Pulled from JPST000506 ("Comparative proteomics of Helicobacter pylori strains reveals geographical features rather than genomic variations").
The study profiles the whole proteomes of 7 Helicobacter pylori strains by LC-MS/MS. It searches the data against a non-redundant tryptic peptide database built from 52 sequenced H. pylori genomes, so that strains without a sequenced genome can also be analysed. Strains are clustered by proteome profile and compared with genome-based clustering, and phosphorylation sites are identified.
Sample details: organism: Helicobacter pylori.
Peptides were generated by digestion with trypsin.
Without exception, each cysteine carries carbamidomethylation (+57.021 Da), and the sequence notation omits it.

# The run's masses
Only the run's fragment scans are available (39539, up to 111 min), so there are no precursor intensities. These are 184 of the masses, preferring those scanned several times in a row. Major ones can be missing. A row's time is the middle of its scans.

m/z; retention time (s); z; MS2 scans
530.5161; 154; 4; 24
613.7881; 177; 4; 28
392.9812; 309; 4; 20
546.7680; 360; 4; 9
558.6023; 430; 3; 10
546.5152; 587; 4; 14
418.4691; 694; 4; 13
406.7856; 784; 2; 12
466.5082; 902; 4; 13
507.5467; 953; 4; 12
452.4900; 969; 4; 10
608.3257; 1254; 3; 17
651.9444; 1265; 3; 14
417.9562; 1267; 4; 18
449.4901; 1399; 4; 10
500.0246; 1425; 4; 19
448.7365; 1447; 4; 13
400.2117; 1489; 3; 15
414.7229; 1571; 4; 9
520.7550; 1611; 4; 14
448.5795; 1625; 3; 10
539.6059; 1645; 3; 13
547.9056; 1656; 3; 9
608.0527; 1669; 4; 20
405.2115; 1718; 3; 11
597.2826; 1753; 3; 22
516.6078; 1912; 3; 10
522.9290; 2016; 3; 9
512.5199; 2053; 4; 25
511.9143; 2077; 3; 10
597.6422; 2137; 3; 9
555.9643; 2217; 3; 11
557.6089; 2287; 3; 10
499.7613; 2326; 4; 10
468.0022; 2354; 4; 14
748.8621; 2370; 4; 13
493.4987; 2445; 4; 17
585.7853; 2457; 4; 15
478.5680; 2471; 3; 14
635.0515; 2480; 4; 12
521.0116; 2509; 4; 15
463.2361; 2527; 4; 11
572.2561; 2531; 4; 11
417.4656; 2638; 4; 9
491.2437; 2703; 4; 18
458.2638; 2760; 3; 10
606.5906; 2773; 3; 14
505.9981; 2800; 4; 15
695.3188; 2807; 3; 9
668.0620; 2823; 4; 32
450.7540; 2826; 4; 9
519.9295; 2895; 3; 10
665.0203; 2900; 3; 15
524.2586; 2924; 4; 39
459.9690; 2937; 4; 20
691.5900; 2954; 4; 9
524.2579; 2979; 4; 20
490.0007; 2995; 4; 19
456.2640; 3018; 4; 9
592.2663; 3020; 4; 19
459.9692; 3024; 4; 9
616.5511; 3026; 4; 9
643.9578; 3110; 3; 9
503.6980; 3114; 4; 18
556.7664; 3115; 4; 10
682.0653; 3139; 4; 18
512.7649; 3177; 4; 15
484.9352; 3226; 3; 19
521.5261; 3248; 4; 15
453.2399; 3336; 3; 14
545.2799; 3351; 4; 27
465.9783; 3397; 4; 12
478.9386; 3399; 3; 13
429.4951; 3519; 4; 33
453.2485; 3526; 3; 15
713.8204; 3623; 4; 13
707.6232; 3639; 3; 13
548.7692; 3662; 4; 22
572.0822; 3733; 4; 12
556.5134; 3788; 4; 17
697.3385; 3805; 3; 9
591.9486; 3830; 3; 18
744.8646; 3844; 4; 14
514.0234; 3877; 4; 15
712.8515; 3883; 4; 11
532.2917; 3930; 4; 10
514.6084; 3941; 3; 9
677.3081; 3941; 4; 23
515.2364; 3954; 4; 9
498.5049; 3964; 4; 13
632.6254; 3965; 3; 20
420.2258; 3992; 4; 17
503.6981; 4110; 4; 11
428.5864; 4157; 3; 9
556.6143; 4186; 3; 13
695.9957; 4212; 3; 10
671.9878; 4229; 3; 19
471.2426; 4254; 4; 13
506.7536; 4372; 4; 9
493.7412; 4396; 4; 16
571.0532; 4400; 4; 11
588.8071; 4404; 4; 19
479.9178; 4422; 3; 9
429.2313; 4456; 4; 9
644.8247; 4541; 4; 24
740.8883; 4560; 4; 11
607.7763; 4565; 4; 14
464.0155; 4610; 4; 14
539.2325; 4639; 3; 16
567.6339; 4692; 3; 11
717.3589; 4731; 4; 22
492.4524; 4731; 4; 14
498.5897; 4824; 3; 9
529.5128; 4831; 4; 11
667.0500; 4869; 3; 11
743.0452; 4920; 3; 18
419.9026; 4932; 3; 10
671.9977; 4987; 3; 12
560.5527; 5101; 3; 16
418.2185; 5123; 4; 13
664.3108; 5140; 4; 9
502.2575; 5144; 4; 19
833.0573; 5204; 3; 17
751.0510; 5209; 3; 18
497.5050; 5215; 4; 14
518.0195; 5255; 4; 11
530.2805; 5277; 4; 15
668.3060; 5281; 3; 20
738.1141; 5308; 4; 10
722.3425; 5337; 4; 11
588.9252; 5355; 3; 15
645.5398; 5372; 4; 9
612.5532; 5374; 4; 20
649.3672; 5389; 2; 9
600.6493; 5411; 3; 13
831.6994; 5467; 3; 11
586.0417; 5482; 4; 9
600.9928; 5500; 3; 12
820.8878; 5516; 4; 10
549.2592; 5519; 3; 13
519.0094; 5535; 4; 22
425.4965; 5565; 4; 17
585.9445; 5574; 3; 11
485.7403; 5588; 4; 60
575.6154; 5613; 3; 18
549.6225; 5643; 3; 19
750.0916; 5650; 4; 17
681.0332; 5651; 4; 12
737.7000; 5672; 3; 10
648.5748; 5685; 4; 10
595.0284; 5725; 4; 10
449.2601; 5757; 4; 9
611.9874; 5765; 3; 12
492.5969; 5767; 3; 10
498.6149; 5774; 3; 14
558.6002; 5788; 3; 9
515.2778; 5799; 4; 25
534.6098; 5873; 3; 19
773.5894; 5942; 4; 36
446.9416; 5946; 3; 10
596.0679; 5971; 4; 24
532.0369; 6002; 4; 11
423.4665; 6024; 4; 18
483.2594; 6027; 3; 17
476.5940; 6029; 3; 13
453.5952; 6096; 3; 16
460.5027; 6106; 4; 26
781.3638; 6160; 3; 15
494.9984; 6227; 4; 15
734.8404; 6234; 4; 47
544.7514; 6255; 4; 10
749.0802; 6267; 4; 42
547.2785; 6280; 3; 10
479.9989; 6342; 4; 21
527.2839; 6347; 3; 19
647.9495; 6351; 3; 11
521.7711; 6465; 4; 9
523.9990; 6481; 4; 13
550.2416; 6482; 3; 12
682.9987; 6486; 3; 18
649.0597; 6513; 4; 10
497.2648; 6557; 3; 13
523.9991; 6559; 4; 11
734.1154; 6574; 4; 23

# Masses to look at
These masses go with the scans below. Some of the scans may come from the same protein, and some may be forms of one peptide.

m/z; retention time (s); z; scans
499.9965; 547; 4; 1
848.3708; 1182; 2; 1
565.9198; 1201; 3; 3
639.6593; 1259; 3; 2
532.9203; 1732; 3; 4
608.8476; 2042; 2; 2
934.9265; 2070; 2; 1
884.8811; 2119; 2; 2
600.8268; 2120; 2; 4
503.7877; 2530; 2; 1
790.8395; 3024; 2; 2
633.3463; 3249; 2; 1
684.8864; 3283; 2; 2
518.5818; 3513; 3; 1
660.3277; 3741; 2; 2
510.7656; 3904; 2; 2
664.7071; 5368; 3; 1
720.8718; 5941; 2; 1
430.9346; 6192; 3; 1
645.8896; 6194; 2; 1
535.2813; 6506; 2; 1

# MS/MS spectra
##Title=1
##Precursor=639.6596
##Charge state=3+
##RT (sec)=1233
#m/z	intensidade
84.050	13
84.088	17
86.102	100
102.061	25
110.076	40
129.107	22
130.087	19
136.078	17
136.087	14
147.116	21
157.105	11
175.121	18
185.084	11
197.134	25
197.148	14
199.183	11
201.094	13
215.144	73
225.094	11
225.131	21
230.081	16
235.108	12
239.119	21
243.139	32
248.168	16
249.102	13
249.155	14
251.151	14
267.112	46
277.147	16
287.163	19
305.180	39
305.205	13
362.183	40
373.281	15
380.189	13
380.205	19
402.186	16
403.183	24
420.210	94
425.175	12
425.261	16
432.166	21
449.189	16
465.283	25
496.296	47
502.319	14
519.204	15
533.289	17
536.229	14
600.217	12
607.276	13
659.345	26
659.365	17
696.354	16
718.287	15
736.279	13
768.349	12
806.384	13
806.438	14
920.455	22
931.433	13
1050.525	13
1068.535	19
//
Top hit: ELLQNNHSTALYLN[+0.9840]GTK 99%
Annotation: y1-NH3 (130.087), imm(Y) (136.078), y1 (147.116), a2 (215.144), b2-H2O (225.131), b2 (243.139), y2 (248.168), y3-H2O (287.163), y3 (305.180), y4-H2O (402.186), y4-NH3 (403.183), y4 (420.210), y5 (533.289), y6 (696.354), y10-H2O (1050.525), y10 (1068.535)

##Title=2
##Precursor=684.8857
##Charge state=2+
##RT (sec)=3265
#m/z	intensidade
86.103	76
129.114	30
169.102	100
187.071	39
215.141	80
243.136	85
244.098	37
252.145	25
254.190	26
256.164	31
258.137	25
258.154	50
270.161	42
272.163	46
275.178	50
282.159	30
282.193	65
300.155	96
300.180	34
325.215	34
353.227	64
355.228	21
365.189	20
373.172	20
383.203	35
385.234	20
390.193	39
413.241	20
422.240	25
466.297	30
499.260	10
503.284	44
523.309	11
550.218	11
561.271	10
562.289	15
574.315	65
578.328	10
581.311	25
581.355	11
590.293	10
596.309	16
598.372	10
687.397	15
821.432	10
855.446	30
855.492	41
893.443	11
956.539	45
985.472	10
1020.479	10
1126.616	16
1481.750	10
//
Top hit: IEGLTPAIAIDQK 99%
Annotation: a2 (215.141), b2 (243.136), internal AIA (256.164), y2-NH3 (258.137), a3 (272.163), y2 (275.178), b3 (300.155), y3-NH3 (373.172), y3 (390.193), b4 (413.241), internal PAIAI (466.297), y4 (503.284), y5 (574.315), y6 (687.397), y8 (855.492), y9 (956.539), y11 (1126.616)

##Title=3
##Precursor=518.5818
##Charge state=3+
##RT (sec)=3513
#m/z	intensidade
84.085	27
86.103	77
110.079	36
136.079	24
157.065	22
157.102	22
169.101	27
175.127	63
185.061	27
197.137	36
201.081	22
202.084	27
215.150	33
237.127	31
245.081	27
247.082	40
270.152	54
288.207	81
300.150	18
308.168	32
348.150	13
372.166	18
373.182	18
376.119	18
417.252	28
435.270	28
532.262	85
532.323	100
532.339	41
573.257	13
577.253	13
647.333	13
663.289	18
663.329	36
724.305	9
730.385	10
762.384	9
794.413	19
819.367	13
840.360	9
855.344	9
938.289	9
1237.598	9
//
Top hit: SNPATYTGVMDEIR 90%
Annotation: imm(Y) (136.079), y1 (175.127), b2-NH3 (185.061), b2 (202.084), internal PAT (270.152), y2 (288.207), y6-NH3++ (373.182), internal MDE (376.119), y3 (417.252), y4 (532.262), y5 (663.329), y6 (762.384), y11-H2O (1237.598)

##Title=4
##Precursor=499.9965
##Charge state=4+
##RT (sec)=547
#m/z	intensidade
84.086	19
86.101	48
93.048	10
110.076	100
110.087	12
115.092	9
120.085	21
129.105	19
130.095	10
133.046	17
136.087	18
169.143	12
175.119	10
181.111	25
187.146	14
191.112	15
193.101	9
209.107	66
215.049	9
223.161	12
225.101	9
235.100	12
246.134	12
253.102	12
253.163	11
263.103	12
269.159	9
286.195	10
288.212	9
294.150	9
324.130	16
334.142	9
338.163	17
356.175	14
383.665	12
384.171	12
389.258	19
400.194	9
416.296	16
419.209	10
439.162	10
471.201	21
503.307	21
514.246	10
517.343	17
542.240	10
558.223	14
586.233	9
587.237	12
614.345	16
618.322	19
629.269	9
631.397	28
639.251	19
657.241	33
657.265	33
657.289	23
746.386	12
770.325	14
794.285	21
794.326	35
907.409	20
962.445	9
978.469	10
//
Top hit: HAFDADHIACIDNTIRK 99%
Annotation: a1 (110.076), y1-H2O (129.105), imm(C(cam)) (133.046), a2 (181.111), b2 (209.107), internal FD (263.103), y2-NH3 (286.195), internal ADH (324.130), internal AFD (334.142), b3-H2O (338.163), b3 (356.175), y3 (416.296), internal DADH (439.162), b4 (471.201), a5 (514.246), y4 (517.343), b5 (542.240), y5-NH3 (614.345), a6 (629.269), y5 (631.397), b6-H2O (639.251), b6 (657.265), b7 (794.326), b8 (907.409), b9 (978.469)

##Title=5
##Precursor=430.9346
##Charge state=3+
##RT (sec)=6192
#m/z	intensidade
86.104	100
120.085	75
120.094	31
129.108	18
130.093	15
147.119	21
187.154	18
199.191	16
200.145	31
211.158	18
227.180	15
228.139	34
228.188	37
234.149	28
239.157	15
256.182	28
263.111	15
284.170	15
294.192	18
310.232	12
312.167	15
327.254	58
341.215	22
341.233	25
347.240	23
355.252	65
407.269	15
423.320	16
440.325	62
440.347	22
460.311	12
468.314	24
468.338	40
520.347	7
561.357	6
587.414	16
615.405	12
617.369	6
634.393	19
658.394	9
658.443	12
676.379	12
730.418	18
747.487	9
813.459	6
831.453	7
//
Top hit: RVVLFDTLISK 65% / RVVLFDTLLSK 35%
These differ only by I and L, which have the same mass.
Annotation (top candidate): imm(F) (120.085), y1-NH3 (130.093), y1 (147.119), a2 (228.188), y2 (234.149), b2-NH3 (239.157), b2 (256.182), a3 (327.254), y3 (347.240), b3 (355.252), y4 (460.311), b4 (468.338), y5 (561.357), a5 (587.414), b5 (615.405), y6-H2O (658.394), y6 (676.379), b6 (730.418), b7-H2O (813.459), b7 (831.453)

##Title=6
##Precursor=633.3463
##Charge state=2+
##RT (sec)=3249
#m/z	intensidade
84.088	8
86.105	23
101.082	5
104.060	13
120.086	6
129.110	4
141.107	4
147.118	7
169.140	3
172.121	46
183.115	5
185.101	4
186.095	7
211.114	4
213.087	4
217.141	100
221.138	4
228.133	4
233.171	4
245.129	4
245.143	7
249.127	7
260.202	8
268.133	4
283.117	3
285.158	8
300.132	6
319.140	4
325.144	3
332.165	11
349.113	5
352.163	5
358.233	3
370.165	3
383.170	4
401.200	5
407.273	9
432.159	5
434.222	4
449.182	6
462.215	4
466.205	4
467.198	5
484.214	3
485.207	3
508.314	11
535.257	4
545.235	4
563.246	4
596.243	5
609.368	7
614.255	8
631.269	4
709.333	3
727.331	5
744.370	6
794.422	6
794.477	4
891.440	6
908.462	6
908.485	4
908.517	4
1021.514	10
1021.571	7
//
Top hit: MILNGQTTFIK 99%
Annotation: y1 (147.118), a2 (217.141), b2 (245.129), y2 (260.202), internal LNG (285.158), internal NGQ (300.132), y3 (407.273), y4 (508.314), y5 (609.368), y7 (794.422), y8-NH3 (891.440), y8 (908.485), y9 (1021.571)

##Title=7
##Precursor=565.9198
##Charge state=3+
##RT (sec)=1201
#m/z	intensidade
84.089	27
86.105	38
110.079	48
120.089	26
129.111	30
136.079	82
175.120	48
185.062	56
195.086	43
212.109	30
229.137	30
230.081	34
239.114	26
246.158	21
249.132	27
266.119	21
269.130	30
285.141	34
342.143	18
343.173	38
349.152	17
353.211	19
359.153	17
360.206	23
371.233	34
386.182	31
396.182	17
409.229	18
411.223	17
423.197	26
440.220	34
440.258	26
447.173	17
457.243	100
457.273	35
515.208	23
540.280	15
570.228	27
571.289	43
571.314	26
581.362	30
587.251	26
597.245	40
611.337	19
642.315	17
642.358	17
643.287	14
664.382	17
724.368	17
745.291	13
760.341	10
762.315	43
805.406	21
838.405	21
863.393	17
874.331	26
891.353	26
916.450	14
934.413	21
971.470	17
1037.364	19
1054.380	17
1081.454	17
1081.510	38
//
Top hit: DNFTHFEYANPNAR 99%
Annotation: imm(R) (129.111), y1 (175.120), y4++ (229.137), b2 (230.081), y2 (246.158), y3-NH3 (343.173), a3 (349.152), y3 (360.206), internal FTH (386.182), y4-NH3 (440.220), y4 (457.243), y5 (571.289), b5-H2O (597.245), y6 (642.315), b6-NH3 (745.291), b6 (762.315), y7 (805.406), b7-NH3 (874.331), b7 (891.353), y8-H2O (916.450), y8 (934.413), b8-NH3 (1037.364), y9 (1081.510)

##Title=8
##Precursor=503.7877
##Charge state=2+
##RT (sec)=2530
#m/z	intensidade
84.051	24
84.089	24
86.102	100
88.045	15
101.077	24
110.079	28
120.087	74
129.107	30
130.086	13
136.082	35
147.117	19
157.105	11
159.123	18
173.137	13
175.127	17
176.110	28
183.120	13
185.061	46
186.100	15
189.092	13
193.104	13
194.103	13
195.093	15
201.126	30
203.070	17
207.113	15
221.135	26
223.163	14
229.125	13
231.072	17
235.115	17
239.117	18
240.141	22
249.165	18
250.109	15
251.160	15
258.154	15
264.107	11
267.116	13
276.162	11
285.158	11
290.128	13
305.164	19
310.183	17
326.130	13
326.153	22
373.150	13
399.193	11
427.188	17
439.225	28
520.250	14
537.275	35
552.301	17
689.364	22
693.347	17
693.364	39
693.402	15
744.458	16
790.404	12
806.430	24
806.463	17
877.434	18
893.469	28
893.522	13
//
Top hit: LSLGVQSFR 90%
Annotation: y1-H2O (157.105), b2-H2O (183.120), b2 (201.126), y2-NH3 (305.164), y4-NH3 (520.250), y4 (537.275), y6 (693.364), y7 (806.463), y8 (893.469)

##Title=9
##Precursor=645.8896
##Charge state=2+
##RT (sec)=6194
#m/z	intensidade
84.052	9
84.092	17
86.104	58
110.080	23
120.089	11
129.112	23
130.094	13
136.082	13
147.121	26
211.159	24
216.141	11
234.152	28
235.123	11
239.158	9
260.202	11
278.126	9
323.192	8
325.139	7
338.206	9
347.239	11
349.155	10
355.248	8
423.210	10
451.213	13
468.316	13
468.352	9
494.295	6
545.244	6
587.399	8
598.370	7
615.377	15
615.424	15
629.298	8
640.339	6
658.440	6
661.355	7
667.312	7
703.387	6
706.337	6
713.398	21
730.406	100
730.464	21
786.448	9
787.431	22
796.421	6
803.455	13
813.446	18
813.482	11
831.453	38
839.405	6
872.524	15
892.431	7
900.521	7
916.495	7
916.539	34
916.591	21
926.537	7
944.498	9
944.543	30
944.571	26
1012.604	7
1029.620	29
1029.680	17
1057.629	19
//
Top hit: RVVLFDTLISK 65% / RVVLFDTLLSK 35%
These differ only by I and L, which have the same mass.
Annotation (top candidate): a1 (129.112), y2-H2O (216.141), y2 (234.152), b2-NH3 (239.158), b3-NH3 (338.206), y3 (347.239), b3 (355.248), b4 (468.316), a5 (587.399), b5-NH3 (598.370), b5 (615.377), b6-NH3 (713.398), b6 (730.406), a7 (803.455), b7-H2O (813.446), b7 (831.453), a8 (916.539), b8-H2O (926.537), b8 (944.543), a9 (1029.620), b9 (1057.629)

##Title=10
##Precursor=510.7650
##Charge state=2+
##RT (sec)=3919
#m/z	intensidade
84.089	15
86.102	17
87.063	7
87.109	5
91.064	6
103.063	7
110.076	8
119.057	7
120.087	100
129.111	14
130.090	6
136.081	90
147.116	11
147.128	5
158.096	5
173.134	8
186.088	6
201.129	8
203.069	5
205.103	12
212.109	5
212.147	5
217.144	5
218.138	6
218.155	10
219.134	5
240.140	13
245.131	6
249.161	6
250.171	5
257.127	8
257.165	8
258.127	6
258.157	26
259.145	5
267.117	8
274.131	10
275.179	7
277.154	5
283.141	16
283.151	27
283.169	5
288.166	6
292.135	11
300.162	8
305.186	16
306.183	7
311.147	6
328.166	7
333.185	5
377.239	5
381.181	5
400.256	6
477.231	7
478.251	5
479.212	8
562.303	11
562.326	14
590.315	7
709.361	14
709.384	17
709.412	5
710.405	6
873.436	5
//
Top hit: FYFGSLSAK with an M+1 precursor 99%
Annotation: a1 (120.087), y1-NH3 (130.090), imm(Y) (136.081), y1 (147.116), y2-NH3 (201.129), y2 (218.155), a2 (283.141), y3-NH3 (288.166), y3 (305.186), b2 (311.147), y4-H2O (400.256), y6 (562.326), y7 (709.384), b8 (873.436)

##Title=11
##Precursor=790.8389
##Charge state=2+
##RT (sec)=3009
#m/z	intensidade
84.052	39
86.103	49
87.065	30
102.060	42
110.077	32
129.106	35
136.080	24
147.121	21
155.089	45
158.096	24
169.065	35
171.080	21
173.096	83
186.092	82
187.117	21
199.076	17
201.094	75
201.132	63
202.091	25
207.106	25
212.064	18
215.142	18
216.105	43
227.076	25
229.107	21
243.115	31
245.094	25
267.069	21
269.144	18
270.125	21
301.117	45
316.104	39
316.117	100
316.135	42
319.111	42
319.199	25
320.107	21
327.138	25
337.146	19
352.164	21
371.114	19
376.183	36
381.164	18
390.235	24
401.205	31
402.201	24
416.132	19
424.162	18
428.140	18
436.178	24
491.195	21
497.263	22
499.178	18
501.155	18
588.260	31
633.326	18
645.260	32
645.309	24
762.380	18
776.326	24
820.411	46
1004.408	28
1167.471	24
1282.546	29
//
Top hit: NADYIIDMGPDGGDK 99%
Annotation: a2 (158.096), b2-NH3 (169.065), b2 (186.092), b3 (301.117), y4 (376.183), y5 (491.195), y6 (588.260), y7 (645.260), y8 (776.326), y10 (1004.408)

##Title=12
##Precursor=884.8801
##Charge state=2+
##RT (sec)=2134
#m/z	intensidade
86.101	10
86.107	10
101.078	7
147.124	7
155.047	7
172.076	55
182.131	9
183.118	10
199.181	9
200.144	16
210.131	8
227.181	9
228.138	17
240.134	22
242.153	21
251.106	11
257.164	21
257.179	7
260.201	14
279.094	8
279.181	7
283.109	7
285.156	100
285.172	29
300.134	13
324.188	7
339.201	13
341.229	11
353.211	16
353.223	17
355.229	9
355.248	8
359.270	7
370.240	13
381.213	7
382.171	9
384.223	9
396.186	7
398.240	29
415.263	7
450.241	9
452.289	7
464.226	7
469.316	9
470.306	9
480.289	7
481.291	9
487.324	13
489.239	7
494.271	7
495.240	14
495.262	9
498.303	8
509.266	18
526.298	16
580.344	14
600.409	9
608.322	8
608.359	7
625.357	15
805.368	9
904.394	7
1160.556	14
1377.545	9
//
Top hit: DYLGCGAGAVGCVANER 90%
Annotation: a2 (251.106), b2 (279.094), y4 (489.239), y7 (805.368), y8 (904.394), y12 (1160.556), y14 (1377.545)

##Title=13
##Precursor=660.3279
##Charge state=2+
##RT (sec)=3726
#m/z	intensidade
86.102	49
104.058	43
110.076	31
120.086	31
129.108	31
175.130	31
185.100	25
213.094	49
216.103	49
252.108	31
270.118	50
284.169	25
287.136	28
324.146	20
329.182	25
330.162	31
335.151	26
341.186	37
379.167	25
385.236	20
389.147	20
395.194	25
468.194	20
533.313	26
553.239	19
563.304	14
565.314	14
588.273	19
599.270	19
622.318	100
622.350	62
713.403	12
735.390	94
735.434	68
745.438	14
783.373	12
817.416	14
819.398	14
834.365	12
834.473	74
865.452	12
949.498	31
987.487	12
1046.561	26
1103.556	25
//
Top hit: TDGPDVLGYNLR 99%
Annotation: y4 (565.314), y5 (622.318), y6 (735.434), y7-NH3 (817.416), y7 (834.473), y8 (949.498), y9 (1046.561), y10 (1103.556)

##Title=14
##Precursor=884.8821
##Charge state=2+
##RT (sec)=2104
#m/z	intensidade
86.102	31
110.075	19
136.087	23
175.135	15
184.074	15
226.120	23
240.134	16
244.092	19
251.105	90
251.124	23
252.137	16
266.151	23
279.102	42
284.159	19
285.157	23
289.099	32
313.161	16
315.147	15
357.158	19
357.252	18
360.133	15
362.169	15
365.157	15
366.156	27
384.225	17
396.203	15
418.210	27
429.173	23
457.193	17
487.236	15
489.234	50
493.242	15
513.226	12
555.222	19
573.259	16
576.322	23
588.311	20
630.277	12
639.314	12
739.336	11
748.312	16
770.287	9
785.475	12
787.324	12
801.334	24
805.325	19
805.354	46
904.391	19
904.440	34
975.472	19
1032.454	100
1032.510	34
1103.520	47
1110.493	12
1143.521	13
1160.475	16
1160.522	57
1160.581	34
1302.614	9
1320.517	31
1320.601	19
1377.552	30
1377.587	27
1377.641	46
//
The same precursor as scan 12. Shared peaks include scan 12's b2, y4 and y7.
Top hit: DYLGCGAGAVGCVANER 99%
Annotation: a2 (251.105), b2 (279.102), internal VAN (285.157), internal CGA (289.099), y3 (418.210), y4 (489.234), y5 (588.311), y6 (748.312), y7-H2O (787.324), y7 (805.354), y8 (904.440), y9 (975.472), y10 (1032.510), y11 (1103.520), y12-NH3 (1143.521), y12 (1160.522), y13-H2O (1302.614), y13 (1320.601), y14 (1377.587)

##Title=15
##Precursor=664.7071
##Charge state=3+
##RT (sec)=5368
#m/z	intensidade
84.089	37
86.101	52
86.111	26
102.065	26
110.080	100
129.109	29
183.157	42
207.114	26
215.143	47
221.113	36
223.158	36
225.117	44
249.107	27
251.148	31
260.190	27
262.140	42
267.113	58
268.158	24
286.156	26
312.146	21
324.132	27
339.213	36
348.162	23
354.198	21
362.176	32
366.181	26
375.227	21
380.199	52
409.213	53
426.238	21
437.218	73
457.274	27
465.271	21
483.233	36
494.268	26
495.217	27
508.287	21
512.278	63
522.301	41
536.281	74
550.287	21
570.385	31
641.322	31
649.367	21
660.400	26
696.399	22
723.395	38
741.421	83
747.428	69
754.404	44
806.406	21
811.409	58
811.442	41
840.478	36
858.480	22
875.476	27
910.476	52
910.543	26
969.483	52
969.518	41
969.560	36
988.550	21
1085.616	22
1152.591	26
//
Top hit: KIQSLNGVEIVGLEHLDK 99%
Annotation: y2 (262.140), y3 (375.227), internal GLEH (437.218), b4 (457.274), y4-H2O (494.268), internal EHLD (495.217), y4 (512.278), y5 (641.322), b7-H2O (723.395), b7 (741.421), y6 (754.404), y7 (811.442), b8 (840.478), y8 (910.476), b9 (969.518), y10 (1152.591)
Further peaks fit a co-eluting peptide: ELPLQSSIATLR/2 at m/z 664.38, with y6 (660.400), y7 (747.428), y8 (875.476), y10 (1085.616)

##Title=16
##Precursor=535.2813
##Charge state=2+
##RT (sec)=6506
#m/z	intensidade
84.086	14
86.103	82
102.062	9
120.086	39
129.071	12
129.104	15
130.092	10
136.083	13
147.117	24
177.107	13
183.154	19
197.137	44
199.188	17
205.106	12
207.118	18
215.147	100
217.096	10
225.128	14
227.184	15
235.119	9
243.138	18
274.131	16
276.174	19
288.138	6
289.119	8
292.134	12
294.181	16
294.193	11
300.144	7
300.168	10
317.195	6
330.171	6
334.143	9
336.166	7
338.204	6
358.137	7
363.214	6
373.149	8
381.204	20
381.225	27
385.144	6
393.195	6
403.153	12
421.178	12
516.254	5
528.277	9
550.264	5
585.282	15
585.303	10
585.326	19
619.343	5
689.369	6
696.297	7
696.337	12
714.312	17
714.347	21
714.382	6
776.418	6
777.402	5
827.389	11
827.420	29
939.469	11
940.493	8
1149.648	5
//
Top hit: EILEGFSFK 99%
Annotation: y1-H2O (129.104), y1 (147.117), a2 (215.147), b2-H2O (225.128), b2 (243.138), y2-H2O (276.174), internal GFS (292.134), y2 (294.181), internal EGF (334.143), b3-H2O (338.204), y3-H2O (363.214), y3 (381.204), internal EGFS (421.178), y4 (528.277), y5 (585.303), b6 (689.369), y6-H2O (696.337), y6 (714.347), y7 (827.420), y8 (940.493)

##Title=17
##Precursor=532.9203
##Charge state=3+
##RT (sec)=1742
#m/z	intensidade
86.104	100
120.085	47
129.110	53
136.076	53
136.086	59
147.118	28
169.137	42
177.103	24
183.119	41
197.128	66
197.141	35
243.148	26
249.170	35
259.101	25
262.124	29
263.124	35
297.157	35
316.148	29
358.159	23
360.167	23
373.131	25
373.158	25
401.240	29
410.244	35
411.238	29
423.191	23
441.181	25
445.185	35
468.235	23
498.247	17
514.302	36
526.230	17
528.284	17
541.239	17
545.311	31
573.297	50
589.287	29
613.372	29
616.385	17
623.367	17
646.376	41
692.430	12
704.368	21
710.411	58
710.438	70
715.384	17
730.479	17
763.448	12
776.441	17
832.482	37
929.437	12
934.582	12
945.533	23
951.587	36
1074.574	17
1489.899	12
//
Top hit: no confident match

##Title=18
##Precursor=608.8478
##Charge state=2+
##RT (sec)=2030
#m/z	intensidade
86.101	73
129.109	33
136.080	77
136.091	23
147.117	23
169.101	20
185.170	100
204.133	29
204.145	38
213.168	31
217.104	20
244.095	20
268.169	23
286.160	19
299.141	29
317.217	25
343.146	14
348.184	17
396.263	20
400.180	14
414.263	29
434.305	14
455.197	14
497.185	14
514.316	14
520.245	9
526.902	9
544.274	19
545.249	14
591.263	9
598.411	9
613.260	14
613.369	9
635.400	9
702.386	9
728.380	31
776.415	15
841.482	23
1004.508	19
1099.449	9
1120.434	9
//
Top hit: VIYLDQAPIGK 99%
Annotation: y1 (147.117), a2 (185.170), y2 (204.133), internal PIG (268.169), y3 (317.217), y4-H2O (396.263), y4 (414.263), internal YLDQ (520.245), y6 (613.369), y7 (728.380), y8 (841.482), y9 (1004.508)

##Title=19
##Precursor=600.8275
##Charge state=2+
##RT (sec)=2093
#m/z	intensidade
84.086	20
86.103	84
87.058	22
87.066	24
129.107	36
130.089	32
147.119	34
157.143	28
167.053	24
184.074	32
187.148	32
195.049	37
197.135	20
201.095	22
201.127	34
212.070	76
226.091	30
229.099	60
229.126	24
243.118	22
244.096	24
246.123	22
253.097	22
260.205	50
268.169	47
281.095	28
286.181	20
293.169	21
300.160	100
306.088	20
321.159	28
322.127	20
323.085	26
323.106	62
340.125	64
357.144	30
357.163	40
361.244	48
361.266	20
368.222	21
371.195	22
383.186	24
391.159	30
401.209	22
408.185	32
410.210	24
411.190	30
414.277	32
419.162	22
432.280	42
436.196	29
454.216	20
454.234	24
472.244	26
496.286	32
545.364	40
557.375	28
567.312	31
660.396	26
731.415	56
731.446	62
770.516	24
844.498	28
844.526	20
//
Top hit: NNQLADIATLK 99%
Annotation: a1 (87.058), y1-NH3 (130.089), a2 (201.095), b2-NH3 (212.070), b2 (229.099), y2 (260.205), internal LAD (300.160), b3-NH3 (340.125), b3 (357.144), y3 (361.244), internal ADIA (371.195), internal DIAT (401.209), y4-H2O (414.277), y4 (432.280), y5 (545.364), y6 (660.396), y7 (731.415), y8 (844.526)

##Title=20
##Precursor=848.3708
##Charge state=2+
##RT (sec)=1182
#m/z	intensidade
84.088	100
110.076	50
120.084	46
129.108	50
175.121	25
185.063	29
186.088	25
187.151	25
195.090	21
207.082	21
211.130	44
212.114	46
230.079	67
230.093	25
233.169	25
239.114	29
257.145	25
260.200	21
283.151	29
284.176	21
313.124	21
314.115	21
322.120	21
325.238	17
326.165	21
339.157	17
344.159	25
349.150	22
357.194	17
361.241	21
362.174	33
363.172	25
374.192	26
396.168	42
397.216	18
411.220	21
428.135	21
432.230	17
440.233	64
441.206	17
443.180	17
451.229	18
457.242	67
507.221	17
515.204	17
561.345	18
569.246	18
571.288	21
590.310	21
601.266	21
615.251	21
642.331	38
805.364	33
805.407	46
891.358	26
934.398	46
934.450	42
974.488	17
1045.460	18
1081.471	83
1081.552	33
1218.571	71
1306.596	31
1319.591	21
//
Same neutral mass as scan 7, in a different charge state and at about the same time. Shared peaks include that scan's b2, b7, y1, y4, y5 and y7.
Top hit: DNFTHFEYANPNAR 99%
Annotation: imm(F) (120.084), y1 (175.121), b2 (230.079), a3 (349.150), internal NFT (363.172), y4-NH3 (440.233), y4 (457.242), y5 (571.288), y10-NH3++ (601.266), b5 (615.251), y6 (642.331), y7 (805.407), b7 (891.358), y8 (934.450), y9 (1081.471), y10 (1218.571), y11 (1319.591)

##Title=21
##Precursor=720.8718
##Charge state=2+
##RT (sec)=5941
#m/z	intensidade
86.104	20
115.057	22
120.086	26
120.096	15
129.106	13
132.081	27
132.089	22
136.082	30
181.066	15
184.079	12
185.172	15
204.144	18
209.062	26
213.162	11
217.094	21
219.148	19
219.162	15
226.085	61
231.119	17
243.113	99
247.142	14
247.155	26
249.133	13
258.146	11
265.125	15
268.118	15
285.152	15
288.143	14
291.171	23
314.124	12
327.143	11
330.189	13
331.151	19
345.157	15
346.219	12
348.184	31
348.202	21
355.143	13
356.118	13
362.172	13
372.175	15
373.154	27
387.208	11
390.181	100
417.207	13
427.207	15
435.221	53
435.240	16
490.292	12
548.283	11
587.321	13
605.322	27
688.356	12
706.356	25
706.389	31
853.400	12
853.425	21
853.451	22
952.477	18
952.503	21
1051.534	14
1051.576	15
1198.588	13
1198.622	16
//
Top hit: NQFVVFTGLSGSGK 99%
Annotation: y1-H2O (129.106), internal FV-CO (219.148), b2-NH3 (226.085), b2 (243.113), internal FV (247.142), internal GLS (258.146), y3 (291.171), y4-H2O (330.189), y4-NH3 (331.151), internal FVV (346.219), y4 (348.184), a3 (362.172), b3-H2O (372.175), b3-NH3 (373.154), b3 (390.181), y5-H2O (417.207), y5 (435.221), y6 (548.283), y7-H2O (587.321), y7 (605.322), y8-H2O (688.356), y8 (706.389), y9 (853.451), y10 (952.503), y11 (1051.576), y12 (1198.622)

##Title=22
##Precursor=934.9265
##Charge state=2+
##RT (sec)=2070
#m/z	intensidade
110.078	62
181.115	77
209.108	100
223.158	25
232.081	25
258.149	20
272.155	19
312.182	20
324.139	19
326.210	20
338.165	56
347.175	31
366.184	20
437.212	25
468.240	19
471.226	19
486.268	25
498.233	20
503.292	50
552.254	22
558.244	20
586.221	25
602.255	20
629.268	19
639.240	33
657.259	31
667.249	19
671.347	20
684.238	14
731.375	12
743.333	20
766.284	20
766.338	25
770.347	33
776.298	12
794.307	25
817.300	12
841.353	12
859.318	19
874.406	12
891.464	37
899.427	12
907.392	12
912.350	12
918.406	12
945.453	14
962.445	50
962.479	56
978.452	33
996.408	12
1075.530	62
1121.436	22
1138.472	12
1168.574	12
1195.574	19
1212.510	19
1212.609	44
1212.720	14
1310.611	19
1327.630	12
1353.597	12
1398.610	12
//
Against scan 4, the neutral mass is about 128.12 Da lighter. The peaks in common include scan 4's b2, b6, b8 and b9.
Top hit: HAFDADHIACIDNTIR 99%
Annotation: a2 (181.115), b2 (209.108), b3-H2O (338.165), internal ADHI (437.212), y4-NH3 (486.268), y4 (503.292), a6 (629.268), b6-H2O (639.240), b6 (657.259), b7-H2O (776.298), b7 (794.307), y7-NH3 (874.406), y7 (891.464), b8 (907.392), y8-NH3 (945.453), y8 (962.479), b9 (978.452), y9 (1075.530), b10 (1138.472), y10-NH3 (1195.574), y10 (1212.609), y11-NH3 (1310.611), y11 (1327.630)

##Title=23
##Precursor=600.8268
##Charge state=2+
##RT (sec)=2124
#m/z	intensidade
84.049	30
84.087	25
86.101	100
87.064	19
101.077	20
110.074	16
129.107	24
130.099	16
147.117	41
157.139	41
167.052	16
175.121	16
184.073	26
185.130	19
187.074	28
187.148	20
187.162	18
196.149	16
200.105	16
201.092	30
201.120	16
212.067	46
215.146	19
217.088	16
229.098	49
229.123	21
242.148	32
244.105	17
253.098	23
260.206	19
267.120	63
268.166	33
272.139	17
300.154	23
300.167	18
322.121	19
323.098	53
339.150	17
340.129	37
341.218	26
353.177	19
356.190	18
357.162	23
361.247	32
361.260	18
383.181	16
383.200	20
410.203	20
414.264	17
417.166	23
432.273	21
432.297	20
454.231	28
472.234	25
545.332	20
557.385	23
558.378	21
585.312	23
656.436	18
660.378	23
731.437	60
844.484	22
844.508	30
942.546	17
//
Same precursor as scan 19. The peaks in common include that scan's b2, y2, y3, y4 and y8.
Top hit: NNQLADIATLK 99%
Annotation: y1 (147.117), a2 (201.092), b2-NH3 (212.067), b2 (229.098), y2 (260.206), internal LAD (300.154), b3-H2O (339.150), b3-NH3 (340.129), internal NQL (356.190), b3 (357.162), y3 (361.247), y4-H2O (414.264), y4 (432.273), y6 (660.378), y7 (731.437), y8 (844.508)

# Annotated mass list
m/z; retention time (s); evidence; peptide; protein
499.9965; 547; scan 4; HAFDADHIACIDNTIRK; Nickel/cobalt efflux system (A0A1Q2QDZ8)
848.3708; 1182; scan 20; DNFTHFEYANPNAR; Extracellular solute-binding protein (A0AAW9KPS0)
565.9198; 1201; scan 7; DNFTHFEYANPNAR; Extracellular solute-binding protein (A0AAW9KPS0)
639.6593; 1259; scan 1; ELLQNNHSTALYLN[+0.9840]GTK; uvrA
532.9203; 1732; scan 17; not assigned; -
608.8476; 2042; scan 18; VIYLDQAPIGK; uvrA
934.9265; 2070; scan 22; HAFDADHIACIDNTIR; Nickel/cobalt efflux system (A0A1Q2QDZ8)
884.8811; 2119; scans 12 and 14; DYLGCGAGAVGCVANER; Heme chaperone HemW (A0AAN1JYY6)
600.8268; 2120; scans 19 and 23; NNQLADIATLK; pyrC'
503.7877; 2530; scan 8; LSLGVQSFR; Heme chaperone HemW (A0AAN1JYY6)
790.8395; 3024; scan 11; NADYIIDMGPDGGDK; uvrA
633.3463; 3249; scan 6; MILNGQTTFIK; a variant or close relative of pyrC'
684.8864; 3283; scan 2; IEGLTPAIAIDQK; uvrA
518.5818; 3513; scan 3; SNPATYTGVMDEIR; uvrA
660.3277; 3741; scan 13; TDGPDVLGYNLR; Extracellular solute-binding protein (A0AAW9KPS0)
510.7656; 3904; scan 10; FYFGSLSAK with an M+1 precursor; Extracellular solute-binding protein (A0AAW9KPS0)
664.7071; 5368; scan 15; KIQSLNGVEIVGLEHLDK; a variant or close relative of uvrA
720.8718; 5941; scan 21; NQFVVFTGLSGSGK; uvrA
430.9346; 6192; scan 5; RVVLFDTLISK (I or L uncertain); M48 family peptidase (A0A438RYT1)
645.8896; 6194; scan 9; RVVLFDTLISK (I or L uncertain); M48 family peptidase (A0A438RYT1)
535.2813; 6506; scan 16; EILEGFSFK; Heme chaperone HemW (A0AAN1JYY6)

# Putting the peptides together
- Scans 1, 2, 3, 11, 15, 18 and 21: 7 peptides of UvrABC system protein A (uvrA, P56474) or of its close relatives.
- Scans 4 and 22: 2 peptides of Nickel/cobalt efflux system (HG562_02085, A0A1Q2QDZ8). These scans cover residues 44-60 of its 331 residues.
- Scans 6, 19 and 23: 2 peptides of Probable dihydroorotase-like protein (pyrC', O25045) or of its close relatives.
- Scans 7, 10, 13 and 20: 3 peptides of Extracellular solute-binding protein (RGC63_05710, A0AAW9KPS0). These scans cover residues 30-43, 387-398 and 495-503 of its 592 residues.
- Scans 8, 12, 14 and 16: 3 peptides of Heme chaperone HemW (C2842_06365, A0AAN1JYY6). These scans cover residues 120-128, 220-228 and 252-268 of its 352 residues.